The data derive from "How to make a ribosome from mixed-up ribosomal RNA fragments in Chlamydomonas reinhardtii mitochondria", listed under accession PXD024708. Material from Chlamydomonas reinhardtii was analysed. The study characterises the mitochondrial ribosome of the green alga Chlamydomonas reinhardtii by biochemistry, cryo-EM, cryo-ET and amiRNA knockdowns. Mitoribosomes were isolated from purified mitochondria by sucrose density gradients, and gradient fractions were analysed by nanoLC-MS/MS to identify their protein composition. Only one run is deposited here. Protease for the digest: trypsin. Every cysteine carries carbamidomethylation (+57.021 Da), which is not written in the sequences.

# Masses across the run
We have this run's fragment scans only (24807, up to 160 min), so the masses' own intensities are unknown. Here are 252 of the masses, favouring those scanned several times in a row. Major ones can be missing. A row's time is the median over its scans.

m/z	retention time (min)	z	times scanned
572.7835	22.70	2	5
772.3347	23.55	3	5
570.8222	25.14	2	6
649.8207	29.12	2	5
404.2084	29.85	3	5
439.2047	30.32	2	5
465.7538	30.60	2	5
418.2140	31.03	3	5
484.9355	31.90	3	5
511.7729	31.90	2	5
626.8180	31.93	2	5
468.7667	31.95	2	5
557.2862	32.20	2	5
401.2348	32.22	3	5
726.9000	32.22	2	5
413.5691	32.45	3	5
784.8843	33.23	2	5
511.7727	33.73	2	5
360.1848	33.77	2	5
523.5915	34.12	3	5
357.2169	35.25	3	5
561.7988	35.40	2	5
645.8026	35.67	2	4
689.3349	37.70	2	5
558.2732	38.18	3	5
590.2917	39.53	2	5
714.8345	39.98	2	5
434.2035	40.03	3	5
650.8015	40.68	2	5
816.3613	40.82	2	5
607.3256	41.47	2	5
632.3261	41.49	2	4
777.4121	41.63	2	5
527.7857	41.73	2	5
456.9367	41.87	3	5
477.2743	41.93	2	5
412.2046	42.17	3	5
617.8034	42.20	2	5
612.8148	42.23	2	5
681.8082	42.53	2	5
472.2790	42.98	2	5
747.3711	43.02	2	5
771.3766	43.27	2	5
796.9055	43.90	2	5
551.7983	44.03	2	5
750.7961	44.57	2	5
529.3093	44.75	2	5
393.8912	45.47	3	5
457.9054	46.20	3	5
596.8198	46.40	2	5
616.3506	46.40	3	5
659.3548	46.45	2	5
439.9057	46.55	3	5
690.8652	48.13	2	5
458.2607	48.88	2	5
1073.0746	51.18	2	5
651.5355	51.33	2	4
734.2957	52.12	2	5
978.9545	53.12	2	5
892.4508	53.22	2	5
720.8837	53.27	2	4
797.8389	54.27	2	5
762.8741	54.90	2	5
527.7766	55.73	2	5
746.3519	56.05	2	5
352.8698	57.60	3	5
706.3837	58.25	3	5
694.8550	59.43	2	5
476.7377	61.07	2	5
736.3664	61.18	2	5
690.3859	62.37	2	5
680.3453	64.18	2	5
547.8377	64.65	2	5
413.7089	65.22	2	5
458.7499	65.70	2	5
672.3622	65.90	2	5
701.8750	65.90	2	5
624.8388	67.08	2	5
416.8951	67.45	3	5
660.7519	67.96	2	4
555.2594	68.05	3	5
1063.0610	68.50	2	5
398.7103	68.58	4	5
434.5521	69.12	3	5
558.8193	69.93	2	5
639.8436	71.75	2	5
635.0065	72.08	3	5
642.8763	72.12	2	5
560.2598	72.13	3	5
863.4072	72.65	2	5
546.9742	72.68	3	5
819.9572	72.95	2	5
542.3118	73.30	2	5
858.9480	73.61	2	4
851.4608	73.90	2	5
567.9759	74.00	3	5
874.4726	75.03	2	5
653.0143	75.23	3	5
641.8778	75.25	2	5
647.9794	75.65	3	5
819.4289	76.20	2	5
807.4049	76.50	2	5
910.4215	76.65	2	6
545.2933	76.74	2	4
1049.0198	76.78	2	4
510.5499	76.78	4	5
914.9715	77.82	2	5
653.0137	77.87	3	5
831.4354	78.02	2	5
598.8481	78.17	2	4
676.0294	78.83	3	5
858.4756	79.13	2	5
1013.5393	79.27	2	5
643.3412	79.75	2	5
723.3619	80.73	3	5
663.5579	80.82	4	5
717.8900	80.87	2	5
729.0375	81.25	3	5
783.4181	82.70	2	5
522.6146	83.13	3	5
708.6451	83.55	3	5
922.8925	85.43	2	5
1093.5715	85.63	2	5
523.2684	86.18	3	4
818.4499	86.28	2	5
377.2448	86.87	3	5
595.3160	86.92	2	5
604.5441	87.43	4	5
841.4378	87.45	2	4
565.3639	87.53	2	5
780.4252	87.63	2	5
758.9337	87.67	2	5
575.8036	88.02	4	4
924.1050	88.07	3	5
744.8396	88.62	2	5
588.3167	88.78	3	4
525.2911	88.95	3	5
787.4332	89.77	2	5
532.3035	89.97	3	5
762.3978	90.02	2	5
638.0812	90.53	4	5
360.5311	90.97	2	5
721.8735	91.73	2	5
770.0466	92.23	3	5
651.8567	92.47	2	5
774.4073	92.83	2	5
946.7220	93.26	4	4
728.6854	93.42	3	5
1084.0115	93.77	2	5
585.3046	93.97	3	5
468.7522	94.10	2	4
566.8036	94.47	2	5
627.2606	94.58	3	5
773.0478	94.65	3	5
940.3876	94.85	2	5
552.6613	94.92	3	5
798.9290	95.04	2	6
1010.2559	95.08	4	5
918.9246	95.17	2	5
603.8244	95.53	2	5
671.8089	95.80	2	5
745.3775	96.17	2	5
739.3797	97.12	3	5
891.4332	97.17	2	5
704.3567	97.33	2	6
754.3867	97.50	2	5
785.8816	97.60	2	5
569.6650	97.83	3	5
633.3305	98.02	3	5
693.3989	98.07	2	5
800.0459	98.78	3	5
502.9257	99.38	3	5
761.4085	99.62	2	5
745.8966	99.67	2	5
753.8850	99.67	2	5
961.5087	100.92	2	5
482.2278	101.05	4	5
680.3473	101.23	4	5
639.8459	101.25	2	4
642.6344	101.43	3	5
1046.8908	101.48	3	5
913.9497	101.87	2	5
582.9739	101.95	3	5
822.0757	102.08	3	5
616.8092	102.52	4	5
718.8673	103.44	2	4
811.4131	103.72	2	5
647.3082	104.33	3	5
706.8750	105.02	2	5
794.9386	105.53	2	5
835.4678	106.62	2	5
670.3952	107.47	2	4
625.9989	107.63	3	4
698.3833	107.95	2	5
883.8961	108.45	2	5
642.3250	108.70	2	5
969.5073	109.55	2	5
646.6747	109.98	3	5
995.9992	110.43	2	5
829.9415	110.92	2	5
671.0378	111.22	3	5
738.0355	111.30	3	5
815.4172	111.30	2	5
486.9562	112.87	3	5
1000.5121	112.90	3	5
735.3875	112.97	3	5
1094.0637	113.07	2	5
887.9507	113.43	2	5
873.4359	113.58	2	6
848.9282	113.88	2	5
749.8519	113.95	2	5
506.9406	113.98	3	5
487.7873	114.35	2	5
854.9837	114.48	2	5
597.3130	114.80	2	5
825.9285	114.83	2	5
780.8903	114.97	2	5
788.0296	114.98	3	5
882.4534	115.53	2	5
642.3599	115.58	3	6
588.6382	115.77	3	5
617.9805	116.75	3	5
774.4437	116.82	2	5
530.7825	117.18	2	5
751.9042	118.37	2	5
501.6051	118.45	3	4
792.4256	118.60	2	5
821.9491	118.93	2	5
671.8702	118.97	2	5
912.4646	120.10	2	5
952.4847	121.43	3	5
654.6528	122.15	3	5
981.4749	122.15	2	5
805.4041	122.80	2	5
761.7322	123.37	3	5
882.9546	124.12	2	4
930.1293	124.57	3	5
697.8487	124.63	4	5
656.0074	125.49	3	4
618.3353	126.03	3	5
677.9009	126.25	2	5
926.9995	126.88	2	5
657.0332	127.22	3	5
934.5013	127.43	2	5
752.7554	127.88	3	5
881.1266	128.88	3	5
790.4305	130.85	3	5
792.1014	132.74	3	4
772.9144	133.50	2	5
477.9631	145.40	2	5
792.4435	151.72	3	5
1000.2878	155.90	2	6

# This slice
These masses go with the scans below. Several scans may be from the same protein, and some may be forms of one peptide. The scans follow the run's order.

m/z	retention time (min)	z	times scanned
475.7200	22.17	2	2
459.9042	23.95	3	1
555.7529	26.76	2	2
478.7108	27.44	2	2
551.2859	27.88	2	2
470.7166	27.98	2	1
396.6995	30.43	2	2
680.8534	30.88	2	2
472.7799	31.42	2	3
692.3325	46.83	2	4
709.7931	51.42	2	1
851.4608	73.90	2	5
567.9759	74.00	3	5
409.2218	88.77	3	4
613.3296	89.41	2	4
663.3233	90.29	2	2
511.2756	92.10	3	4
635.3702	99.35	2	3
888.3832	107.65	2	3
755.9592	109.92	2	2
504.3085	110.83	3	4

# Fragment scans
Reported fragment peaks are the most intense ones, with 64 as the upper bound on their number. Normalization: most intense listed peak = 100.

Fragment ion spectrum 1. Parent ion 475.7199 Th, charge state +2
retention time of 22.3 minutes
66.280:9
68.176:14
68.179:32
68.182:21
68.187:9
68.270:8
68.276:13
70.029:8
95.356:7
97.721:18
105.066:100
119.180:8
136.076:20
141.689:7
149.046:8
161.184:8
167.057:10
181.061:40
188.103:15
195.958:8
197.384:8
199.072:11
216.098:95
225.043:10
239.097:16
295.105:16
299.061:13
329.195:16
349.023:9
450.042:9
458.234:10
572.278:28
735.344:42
Sequence: SQYNEGPR, high, 99%
From: 60S ribosomal protein L7a (CHLRE_12g529651v5, A0A2K3D4Q4)
Peak assignments:
y3	329.195
y4	458.234
y5	572.278
y6	735.344
b2	216.098
b2-NH3	199.072
a2	188.103
Y immonium	136.076

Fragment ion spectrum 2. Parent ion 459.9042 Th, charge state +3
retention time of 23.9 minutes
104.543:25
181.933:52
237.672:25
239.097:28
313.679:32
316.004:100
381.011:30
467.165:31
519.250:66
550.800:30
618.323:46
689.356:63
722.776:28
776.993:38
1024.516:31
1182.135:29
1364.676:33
Sequence: M[Oxidation]KNAQVAVEQSR with an M+1 precursor, fairly high, 90%
From: F-ATPase gamma subunit (CHLRE_15g635850v5, A0A2K3CWG2)
Peak assignments:
y4	519.250
y5	618.323
y6	689.356

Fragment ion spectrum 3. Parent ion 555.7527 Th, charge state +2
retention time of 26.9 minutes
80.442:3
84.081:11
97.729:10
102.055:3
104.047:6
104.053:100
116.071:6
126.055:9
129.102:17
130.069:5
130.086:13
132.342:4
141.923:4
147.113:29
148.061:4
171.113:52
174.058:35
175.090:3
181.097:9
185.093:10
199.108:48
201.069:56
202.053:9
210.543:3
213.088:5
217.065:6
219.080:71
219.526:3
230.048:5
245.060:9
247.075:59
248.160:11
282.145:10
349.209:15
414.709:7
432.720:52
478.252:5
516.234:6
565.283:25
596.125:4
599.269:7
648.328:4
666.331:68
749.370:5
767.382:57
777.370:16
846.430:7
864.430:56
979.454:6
Sequence: MDPTTSETTK, high, 99%
From: F-ATPase gamma subunit (CHLRE_15g635850v5, A0A2K3CWG2)
Peak assignments:
y1	147.113
y2	248.160
y3	349.209
y4	478.252
y5	565.283
y6	666.331
y7	767.382
y8	864.430
y8^2	432.720
y9	979.454
b2	247.075
y1-H2O	129.102
y1-NH3	130.086
y7-H2O	749.370
a2	219.080
int PT-CO	171.113
int PT-H2O	181.097
int DP-CO	185.093
int PT	199.108
int DP	213.088
int PTTSE	516.234
K-NH3 immonium	84.081
E immonium	102.055
M immonium	104.053

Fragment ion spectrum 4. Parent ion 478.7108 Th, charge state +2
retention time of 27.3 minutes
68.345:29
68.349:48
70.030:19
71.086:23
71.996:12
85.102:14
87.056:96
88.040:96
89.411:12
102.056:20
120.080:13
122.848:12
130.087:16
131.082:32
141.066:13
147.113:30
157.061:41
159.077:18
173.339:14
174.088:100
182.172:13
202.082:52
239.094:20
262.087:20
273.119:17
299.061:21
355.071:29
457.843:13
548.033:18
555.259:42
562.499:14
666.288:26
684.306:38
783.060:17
Sequence: NSAETCFK, fairly high, 95%
From: 60S ribosomal protein L7a (CHLRE_12g529651v5, A0A2K3D4Q4)
Peak assignments:
y1	147.113
y4	555.259
y5	684.306
b2	202.082
b3	273.119
y1-NH3	130.087
y5-H2O	666.288
a1	87.056
a2	174.088
int SA-CO	131.082
int SA-H2O	141.066
int SA	159.077
int TC	262.087
E immonium	102.056
F immonium	120.080

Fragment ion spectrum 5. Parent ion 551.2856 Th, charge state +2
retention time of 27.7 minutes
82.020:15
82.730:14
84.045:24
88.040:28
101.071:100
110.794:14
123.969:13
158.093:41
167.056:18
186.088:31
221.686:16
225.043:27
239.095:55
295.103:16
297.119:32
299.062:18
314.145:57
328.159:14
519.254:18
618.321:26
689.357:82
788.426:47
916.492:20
Sequence: NAQVAVEQSR, high, 99%
From: F-ATPase gamma subunit (CHLRE_15g635850v5, A0A2K3CWG2)
Peak assignments:
y4	519.254
y5	618.321
y6	689.357
y7	788.426
y8	916.492
b2	186.088
b3	314.145
b3-NH3	297.119
a2	158.093
E-H2O immonium	84.045
Q immonium	101.071

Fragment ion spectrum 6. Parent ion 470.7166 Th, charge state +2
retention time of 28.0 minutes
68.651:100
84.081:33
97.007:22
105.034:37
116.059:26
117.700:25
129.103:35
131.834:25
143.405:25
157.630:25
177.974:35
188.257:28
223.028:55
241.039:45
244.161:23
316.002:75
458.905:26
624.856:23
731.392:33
Sequence: unidentified

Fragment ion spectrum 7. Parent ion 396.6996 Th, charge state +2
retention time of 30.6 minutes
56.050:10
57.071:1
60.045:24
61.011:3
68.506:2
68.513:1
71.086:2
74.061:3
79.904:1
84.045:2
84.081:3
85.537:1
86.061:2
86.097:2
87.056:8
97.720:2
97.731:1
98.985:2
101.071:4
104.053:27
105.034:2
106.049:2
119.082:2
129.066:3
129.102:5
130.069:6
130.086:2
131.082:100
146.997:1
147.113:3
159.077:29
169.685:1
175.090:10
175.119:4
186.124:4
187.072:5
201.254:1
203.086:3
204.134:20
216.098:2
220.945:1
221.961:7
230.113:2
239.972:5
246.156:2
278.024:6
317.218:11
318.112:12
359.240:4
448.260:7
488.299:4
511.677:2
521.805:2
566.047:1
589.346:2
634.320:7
Sequence: SAGEMLGK, high, 99%
From: F-ATPase gamma subunit (CHLRE_15g635850v5, A0A2K3CWG2)
Peak assignments:
y1	147.113
y2	204.134
y3	317.218
y4	448.260
y6	634.320
b2	159.077
b3	216.098
y1-H2O	129.102
y1-NH3	130.086
y2-H2O	186.124
a1	60.045
a2	131.082
int AG-CO	101.071
int AG	129.066
int GE	187.072
int GEM	318.112
E-H2O immonium	84.045
K-NH3 immonium	84.081
L/I immonium	86.097
M immonium	104.053

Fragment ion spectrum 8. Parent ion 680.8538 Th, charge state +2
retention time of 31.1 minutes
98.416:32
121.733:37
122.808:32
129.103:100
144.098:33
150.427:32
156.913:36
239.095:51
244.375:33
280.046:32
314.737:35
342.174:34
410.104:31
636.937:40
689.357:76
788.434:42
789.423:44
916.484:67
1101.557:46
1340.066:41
Relative to scan 5, the neutral mass is about 259.14 Da heavier. Recurring here: scan 5's y6, y7 and y8.
Sequence: MKNAQVAVEQSR, fairly high, 90%
From: F-ATPase gamma subunit (CHLRE_15g635850v5, A0A2K3CWG2)
Peak assignments:
y6	689.357
y7	788.434
y8	916.484
y10	1101.557

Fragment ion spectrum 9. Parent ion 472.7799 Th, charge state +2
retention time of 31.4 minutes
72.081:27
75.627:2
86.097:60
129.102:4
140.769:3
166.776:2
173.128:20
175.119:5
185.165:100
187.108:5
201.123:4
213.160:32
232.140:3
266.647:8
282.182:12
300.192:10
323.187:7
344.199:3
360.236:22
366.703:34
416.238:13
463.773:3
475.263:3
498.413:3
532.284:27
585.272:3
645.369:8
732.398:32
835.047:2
Sequence: LVSIGDKGR, high, 99%
From: F-ATPase gamma subunit (CHLRE_15g635850v5, A0A2K3CWG2)
Peak assignments:
y1	175.119
y2	232.140
y3	360.236
y4	475.263
y5	532.284
y5^2	266.647
y6	645.369
y6^2	323.187
y7	732.398
y7^2	366.703
y8^2	416.238
b2	213.160
b3	300.192
b3-H2O	282.182
a2	185.165
prec-H2O^2	463.773
int SI-CO	173.128
int VS	187.108
int SI	201.123
V immonium	72.081
L/I immonium	86.097

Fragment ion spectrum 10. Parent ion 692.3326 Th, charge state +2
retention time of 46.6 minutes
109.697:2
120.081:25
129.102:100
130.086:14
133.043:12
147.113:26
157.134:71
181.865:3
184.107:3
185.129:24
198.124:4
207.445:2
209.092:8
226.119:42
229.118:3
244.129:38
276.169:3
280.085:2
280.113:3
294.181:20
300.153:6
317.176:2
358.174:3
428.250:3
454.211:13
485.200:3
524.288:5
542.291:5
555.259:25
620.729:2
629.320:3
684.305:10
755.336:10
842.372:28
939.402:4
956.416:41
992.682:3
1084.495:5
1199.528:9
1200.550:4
Against scan 4, the neutral mass is about 427.24 Da heavier. Shared peaks include that scan's y1, y4 and y5. Moved by the same mass: scan 4's b2 to 629.320 (b6 here).
Sequence: ALDKNSAETCFK, high, 99%
From: 60S ribosomal protein L7a (CHLRE_12g529651v5, A0A2K3D4Q4)
Peak assignments:
y1	147.113
y2	294.181
y3	454.211
y4	555.259
y5	684.305
y6	755.336
y7	842.372
y8	956.416
y9	1084.495
y10	1199.528
b2	185.129
b3	300.153
b4	428.250
b5	542.291
b6	629.320
y1-H2O	129.102
y1-NH3	130.086
y2-H2O	276.169
y8-NH3	939.402
b5-H2O	524.288
a2	157.134
int LD	229.118
int DK	244.129
int DKN	358.174
F immonium	120.081
C(cam) immonium	133.043

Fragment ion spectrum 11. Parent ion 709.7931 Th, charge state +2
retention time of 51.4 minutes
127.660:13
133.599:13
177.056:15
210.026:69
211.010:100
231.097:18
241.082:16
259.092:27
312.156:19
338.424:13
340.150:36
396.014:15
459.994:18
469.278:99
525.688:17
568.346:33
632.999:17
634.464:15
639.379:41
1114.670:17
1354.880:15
Sequence: no confident match

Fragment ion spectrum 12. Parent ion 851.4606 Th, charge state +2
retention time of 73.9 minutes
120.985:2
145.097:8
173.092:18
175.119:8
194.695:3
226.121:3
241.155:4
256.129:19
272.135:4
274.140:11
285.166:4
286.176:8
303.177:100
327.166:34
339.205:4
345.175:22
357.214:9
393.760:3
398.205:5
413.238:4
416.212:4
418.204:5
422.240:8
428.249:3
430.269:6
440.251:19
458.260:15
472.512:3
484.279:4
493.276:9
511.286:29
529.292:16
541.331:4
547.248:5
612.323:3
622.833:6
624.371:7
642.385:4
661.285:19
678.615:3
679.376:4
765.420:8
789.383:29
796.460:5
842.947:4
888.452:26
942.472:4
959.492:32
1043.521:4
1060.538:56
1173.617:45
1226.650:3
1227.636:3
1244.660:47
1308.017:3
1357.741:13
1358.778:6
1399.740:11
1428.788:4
Sequence: TATALALTAVKNEDQR, high, 99%
From: 60S ribosomal protein L7a (CHLRE_12g529651v5, A0A2K3D4Q4)
Peak assignments:
y1	175.119
y2	303.177
y3	418.204
y4	547.248
y5	661.285
y6	789.383
y7	888.452
y8	959.492
y9	1060.538
y10	1173.617
y11	1244.660
y11^2	622.833
y12	1357.741
y12^2	679.376
y13	1428.788
y14^2	765.420
b2	173.092
b3	274.140
b4	345.175
b5	458.260
b6	529.292
b7	642.385
b14	1399.740
y2-H2O	285.166
y8-NH3	942.472
y9-NH3	1043.521
y11-H2O	1226.650
y11-NH3	1227.636
b3-H2O	256.129
b4-H2O	327.166
b5-H2O	440.251
b6-H2O	511.286
b7-H2O	624.371
b9-H2O	796.460
a2	145.097
a5	430.269
prec-NH3^2	842.947
int TAL	286.176
int ATAL	357.214

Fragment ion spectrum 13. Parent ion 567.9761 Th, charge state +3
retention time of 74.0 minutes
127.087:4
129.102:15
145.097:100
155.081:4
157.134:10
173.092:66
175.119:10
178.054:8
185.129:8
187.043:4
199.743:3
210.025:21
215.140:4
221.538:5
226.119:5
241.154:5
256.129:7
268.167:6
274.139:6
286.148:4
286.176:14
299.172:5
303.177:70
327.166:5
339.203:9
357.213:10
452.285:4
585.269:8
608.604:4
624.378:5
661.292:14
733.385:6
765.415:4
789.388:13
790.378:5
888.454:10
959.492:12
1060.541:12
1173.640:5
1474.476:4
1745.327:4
The same neutral mass as scan 12, in a different charge state and at about the same time. The peaks in common include that scan's y1, y2, y5, y6, y7, y8, y9 and y14^2.
Sequence: TATALALTAVKNEDQR, high, 99%
From: 60S ribosomal protein L7a (CHLRE_12g529651v5, A0A2K3D4Q4)
Peak assignments:
y1	175.119
y2	303.177
y5	661.292
y6	789.388
y7	888.454
y8	959.492
y9	1060.541
y14^2	765.415
b2	173.092
b3	274.139
y2-NH3	286.148
b2-H2O	155.081
b3-H2O	256.129
b4-H2O	327.166
b7-H2O	624.378
a2	145.097
int AL-CO	157.134
int AL	185.129
int LT	215.140
int TAL-H2O	268.167
int TAL	286.176
int ATAL	357.213

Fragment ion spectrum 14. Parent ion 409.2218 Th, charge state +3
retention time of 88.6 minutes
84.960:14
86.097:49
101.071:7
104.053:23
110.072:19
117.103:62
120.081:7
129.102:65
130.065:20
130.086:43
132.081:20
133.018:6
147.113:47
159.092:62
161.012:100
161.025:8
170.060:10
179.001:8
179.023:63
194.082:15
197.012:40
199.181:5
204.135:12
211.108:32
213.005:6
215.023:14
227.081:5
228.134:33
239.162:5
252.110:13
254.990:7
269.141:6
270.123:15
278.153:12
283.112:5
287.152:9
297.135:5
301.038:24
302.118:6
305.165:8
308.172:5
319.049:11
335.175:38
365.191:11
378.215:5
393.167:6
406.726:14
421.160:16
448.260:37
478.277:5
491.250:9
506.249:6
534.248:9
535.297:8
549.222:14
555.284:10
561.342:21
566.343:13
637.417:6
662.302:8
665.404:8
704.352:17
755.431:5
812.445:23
Sequence: VQWGGHILGMK, high, 99%
From: 60S ribosomal protein L7a (CHLRE_12g529651v5, A0A2K3D4Q4)
Peak assignments:
y1	147.113
y2	278.153
y3	335.175
y4	448.260
y5	561.342
y7	755.431
y7^2	378.215
y8	812.445
y8^2	406.726
b2	228.134
y1-H2O	129.102
y1-NH3	130.086
y9-NH3^2	491.250
y10-NH3^2	555.284
b2-NH3	211.108
int GGH	252.110
int GHI	308.172
int GGHI	365.191
L/I immonium	86.097
Q immonium	101.071
M immonium	104.053
H immonium	110.072
W immonium	159.092

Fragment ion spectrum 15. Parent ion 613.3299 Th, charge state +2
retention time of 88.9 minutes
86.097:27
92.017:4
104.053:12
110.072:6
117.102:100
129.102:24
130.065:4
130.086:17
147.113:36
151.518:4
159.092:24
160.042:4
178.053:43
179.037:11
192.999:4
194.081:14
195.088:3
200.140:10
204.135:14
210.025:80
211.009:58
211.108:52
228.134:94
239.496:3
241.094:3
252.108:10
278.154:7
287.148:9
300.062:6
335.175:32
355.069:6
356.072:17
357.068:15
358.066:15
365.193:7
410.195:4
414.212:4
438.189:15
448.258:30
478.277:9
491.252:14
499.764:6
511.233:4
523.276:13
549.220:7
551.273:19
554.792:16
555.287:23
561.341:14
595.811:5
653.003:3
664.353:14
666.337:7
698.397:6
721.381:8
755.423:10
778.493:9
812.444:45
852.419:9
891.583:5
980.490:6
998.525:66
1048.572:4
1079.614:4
Same neutral mass as scan 14, in a different charge state and at about the same time. Recurring here: scan 14's b2, y1, y2, y3, y4, y5, y7 and y8.
Sequence: VQWGGHILGMK, high, 99%
From: 60S ribosomal protein L7a (CHLRE_12g529651v5, A0A2K3D4Q4)
Peak assignments:
y1	147.113
y2	278.154
y3	335.175
y4	448.258
y5	561.341
y6	698.397
y7	755.423
y8	812.444
y9	998.525
y9^2	499.764
b2	228.134
b3	414.212
y1-H2O	129.102
y1-NH3	130.086
y9-NH3^2	491.252
y10-NH3^2	555.287
b2-NH3	211.108
b5-NH3	511.233
a2	200.140
int GH	195.088
int GGH	252.108
int GGHI	365.193
int WGGH	438.189
L/I immonium	86.097
M immonium	104.053
H immonium	110.072
W immonium	159.092

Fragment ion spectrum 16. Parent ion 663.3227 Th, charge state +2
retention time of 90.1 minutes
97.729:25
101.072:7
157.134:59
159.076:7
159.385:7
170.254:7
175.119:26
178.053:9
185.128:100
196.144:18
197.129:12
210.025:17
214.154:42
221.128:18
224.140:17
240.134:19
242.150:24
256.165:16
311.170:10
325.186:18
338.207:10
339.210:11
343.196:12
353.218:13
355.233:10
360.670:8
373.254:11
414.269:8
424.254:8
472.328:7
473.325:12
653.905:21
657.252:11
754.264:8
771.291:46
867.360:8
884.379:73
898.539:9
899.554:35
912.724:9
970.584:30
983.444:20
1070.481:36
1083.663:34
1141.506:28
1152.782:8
Sequence: unidentified

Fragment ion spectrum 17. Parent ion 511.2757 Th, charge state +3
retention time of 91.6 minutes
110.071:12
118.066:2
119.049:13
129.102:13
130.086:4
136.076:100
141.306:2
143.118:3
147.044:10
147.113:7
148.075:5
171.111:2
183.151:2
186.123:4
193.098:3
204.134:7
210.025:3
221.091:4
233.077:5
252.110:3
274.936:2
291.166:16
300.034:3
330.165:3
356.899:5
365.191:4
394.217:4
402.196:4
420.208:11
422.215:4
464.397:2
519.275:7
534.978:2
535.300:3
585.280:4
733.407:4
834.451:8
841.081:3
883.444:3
Sequence: YGLNHITTLVESGK, high, 99%
From: 60S ribosomal protein L7a (CHLRE_12g529651v5, A0A2K3D4Q4)
Peak assignments:
y1	147.113
y2	204.134
y3	291.166
y4	420.208
y5	519.275
y7	733.407
y8	834.451
b2	221.091
b5	585.280
y1-H2O	129.102
y1-NH3	130.086
y2-H2O	186.123
y4-H2O	402.196
a2	193.098
int GL-CO	143.118
int GL	171.111
int NH	252.110
int LNH	365.191
int GLNH	422.215
H immonium	110.071
Y immonium	136.076

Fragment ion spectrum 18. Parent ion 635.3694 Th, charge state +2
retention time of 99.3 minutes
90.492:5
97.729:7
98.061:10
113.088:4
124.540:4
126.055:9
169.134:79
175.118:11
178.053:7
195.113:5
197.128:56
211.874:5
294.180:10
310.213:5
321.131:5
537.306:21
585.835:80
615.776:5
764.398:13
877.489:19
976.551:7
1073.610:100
Sequence: VPPVINQFVTR, high, 99%
From: 60S ribosomal protein L7a (CHLRE_12g529651v5, A0A2K3D4Q4)
Peak assignments:
y1	175.118
y6	764.398
y7	877.489
y8	976.551
y9	1073.610
y9^2	537.306
y10^2	585.835
b2	197.128
b3	294.180
a2	169.134
int PP	195.113
int PVI	310.213

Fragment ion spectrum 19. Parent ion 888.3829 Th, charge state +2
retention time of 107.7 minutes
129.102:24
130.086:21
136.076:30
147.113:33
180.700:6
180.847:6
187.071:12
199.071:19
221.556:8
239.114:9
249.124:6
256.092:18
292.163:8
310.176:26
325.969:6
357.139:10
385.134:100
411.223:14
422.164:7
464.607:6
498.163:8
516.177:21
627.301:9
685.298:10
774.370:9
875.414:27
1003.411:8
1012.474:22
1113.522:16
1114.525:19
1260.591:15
Sequence: TN[Ammonia-loss]GEMFTHTFSETYK, medium, 75%
From: F-ATPase gamma subunit (CHLRE_15g635850v5, A0A2K3CWG2), if the peptide is right
Peak assignments:
y1	147.113
y2	310.176
y3	411.223
y5	627.301
y6	774.370
y7	875.414
y8	1012.474
y9	1113.522
y10	1260.591
b2	199.071
b3	256.092
b4	385.134
b5	516.177
y1-H2O	129.102
y1-NH3	130.086
y2-H2O	292.163
b5-H2O	498.163
a4	357.139
int GE	187.071
int TH	239.114
int FT	249.124
Y immonium	136.076
y9+i	1114.525

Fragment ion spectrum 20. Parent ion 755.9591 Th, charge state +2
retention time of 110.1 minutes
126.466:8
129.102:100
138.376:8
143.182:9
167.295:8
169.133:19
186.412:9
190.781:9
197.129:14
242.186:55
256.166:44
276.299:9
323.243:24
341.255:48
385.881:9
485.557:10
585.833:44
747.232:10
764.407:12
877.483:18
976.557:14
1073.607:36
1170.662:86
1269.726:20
Against scan 18, the neutral mass is about 241.18 Da heavier. Shared peaks include that scan's y6, y7, y8, y9 and y10^2.
Sequence: LKVPPVINQFVTR, high, 99%
From: 60S ribosomal protein L7a (CHLRE_12g529651v5, A0A2K3D4Q4)
Peak assignments:
y6	764.407
y7	877.483
y8	976.557
y9	1073.607
y10	1170.662
y10^2	585.833
y11	1269.726
b2	242.186
b3	341.255
b3-H2O	323.243
int VP-CO	169.133
int VP	197.129

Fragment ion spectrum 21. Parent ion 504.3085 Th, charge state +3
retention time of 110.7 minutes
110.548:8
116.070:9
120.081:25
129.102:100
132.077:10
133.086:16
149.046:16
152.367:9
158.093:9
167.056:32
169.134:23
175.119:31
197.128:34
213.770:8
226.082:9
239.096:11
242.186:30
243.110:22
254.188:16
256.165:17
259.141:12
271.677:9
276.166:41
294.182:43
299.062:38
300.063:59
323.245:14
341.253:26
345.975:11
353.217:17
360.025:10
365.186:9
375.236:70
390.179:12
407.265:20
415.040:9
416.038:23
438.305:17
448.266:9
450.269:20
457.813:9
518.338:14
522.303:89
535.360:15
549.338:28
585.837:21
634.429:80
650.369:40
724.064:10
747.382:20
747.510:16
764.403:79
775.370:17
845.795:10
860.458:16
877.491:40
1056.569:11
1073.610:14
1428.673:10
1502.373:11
Same neutral mass as scan 20, in a different charge state. The peaks in common include scan 20's b2, b3, y6, y7, y9 and y10^2.
Sequence: LKVPPVINQFVTR, high, 98%
From: 60S ribosomal protein L7a (CHLRE_12g529651v5, A0A2K3D4Q4)
Peak assignments:
y1	175.119
y2	276.166
y3	375.236
y4	522.303
y5	650.369
y6	764.403
y7	877.491
y9	1073.610
y10^2	585.837
b2	242.186
b3	341.253
b4	438.305
b5	535.360
b6	634.429
b7	747.510
y1-NH3	158.093
y2-NH3	259.141
y6-NH3	747.382
y7-NH3	860.458
b3-H2O	323.245
b5-NH3	518.338
int VP-CO	169.134
int VP	197.128
int NQ	243.110
int VPP	294.182
int NQF	390.179
int PPVI	407.265
F immonium	120.081

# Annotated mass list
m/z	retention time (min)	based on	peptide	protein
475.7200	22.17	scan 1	SQYNEGPR	60S ribosomal protein L7a (A0A2K3D4Q4)
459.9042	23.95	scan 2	M[Oxidation]KNAQVAVEQSR with an M+1 precursor	F-ATPase gamma subunit (A0A2K3CWG2)
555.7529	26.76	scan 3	MDPTTSETTK	F-ATPase gamma subunit (A0A2K3CWG2)
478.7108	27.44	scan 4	NSAETCFK	60S ribosomal protein L7a (A0A2K3D4Q4)
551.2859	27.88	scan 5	NAQVAVEQSR	F-ATPase gamma subunit (A0A2K3CWG2)
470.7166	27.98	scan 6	not assigned	-
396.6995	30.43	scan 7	SAGEMLGK	F-ATPase gamma subunit (A0A2K3CWG2)
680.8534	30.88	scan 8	MKNAQVAVEQSR	F-ATPase gamma subunit (A0A2K3CWG2)
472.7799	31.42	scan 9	LVSIGDKGR	F-ATPase gamma subunit (A0A2K3CWG2)
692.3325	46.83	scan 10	ALDKNSAETCFK	60S ribosomal protein L7a (A0A2K3D4Q4)
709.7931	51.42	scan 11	not assigned	-
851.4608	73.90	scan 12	TATALALTAVKNEDQR	60S ribosomal protein L7a (A0A2K3D4Q4)
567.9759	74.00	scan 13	TATALALTAVKNEDQR	60S ribosomal protein L7a (A0A2K3D4Q4)
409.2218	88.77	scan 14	VQWGGHILGMK	60S ribosomal protein L7a (A0A2K3D4Q4)
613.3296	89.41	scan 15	VQWGGHILGMK	60S ribosomal protein L7a (A0A2K3D4Q4)
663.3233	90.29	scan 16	not assigned	-
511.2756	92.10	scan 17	YGLNHITTLVESGK	60S ribosomal protein L7a (A0A2K3D4Q4)
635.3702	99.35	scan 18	VPPVINQFVTR	60S ribosomal protein L7a (A0A2K3D4Q4)
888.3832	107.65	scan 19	TN[Ammonia-loss]GEMFTHTFSETYK (uncertain)	F-ATPase gamma subunit (A0A2K3CWG2), if the peptide is right
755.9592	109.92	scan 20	LKVPPVINQFVTR	60S ribosomal protein L7a (A0A2K3D4Q4)
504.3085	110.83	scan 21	LKVPPVINQFVTR	60S ribosomal protein L7a (A0A2K3D4Q4)

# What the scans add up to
- Scans 1, 4, 10, 12, 13, 14, 15, 17, 18, 20 and 21: 8 peptides of 60S ribosomal protein L7a (CHLRE_12g529651v5, A0A2K3D4Q4). These scans cover residues 3-27, 67-80, 127-142 and 153-171 of its 193 residues.
- Scans 2, 3, 5, 7, 8 and 9: 5 peptides of F-ATPase gamma subunit (CHLRE_15g635850v5, A0A2K3CWG2). These scans cover residues 75-86, 136-154 and 306-313 of its 343 residues. Scan 19 may belong here too.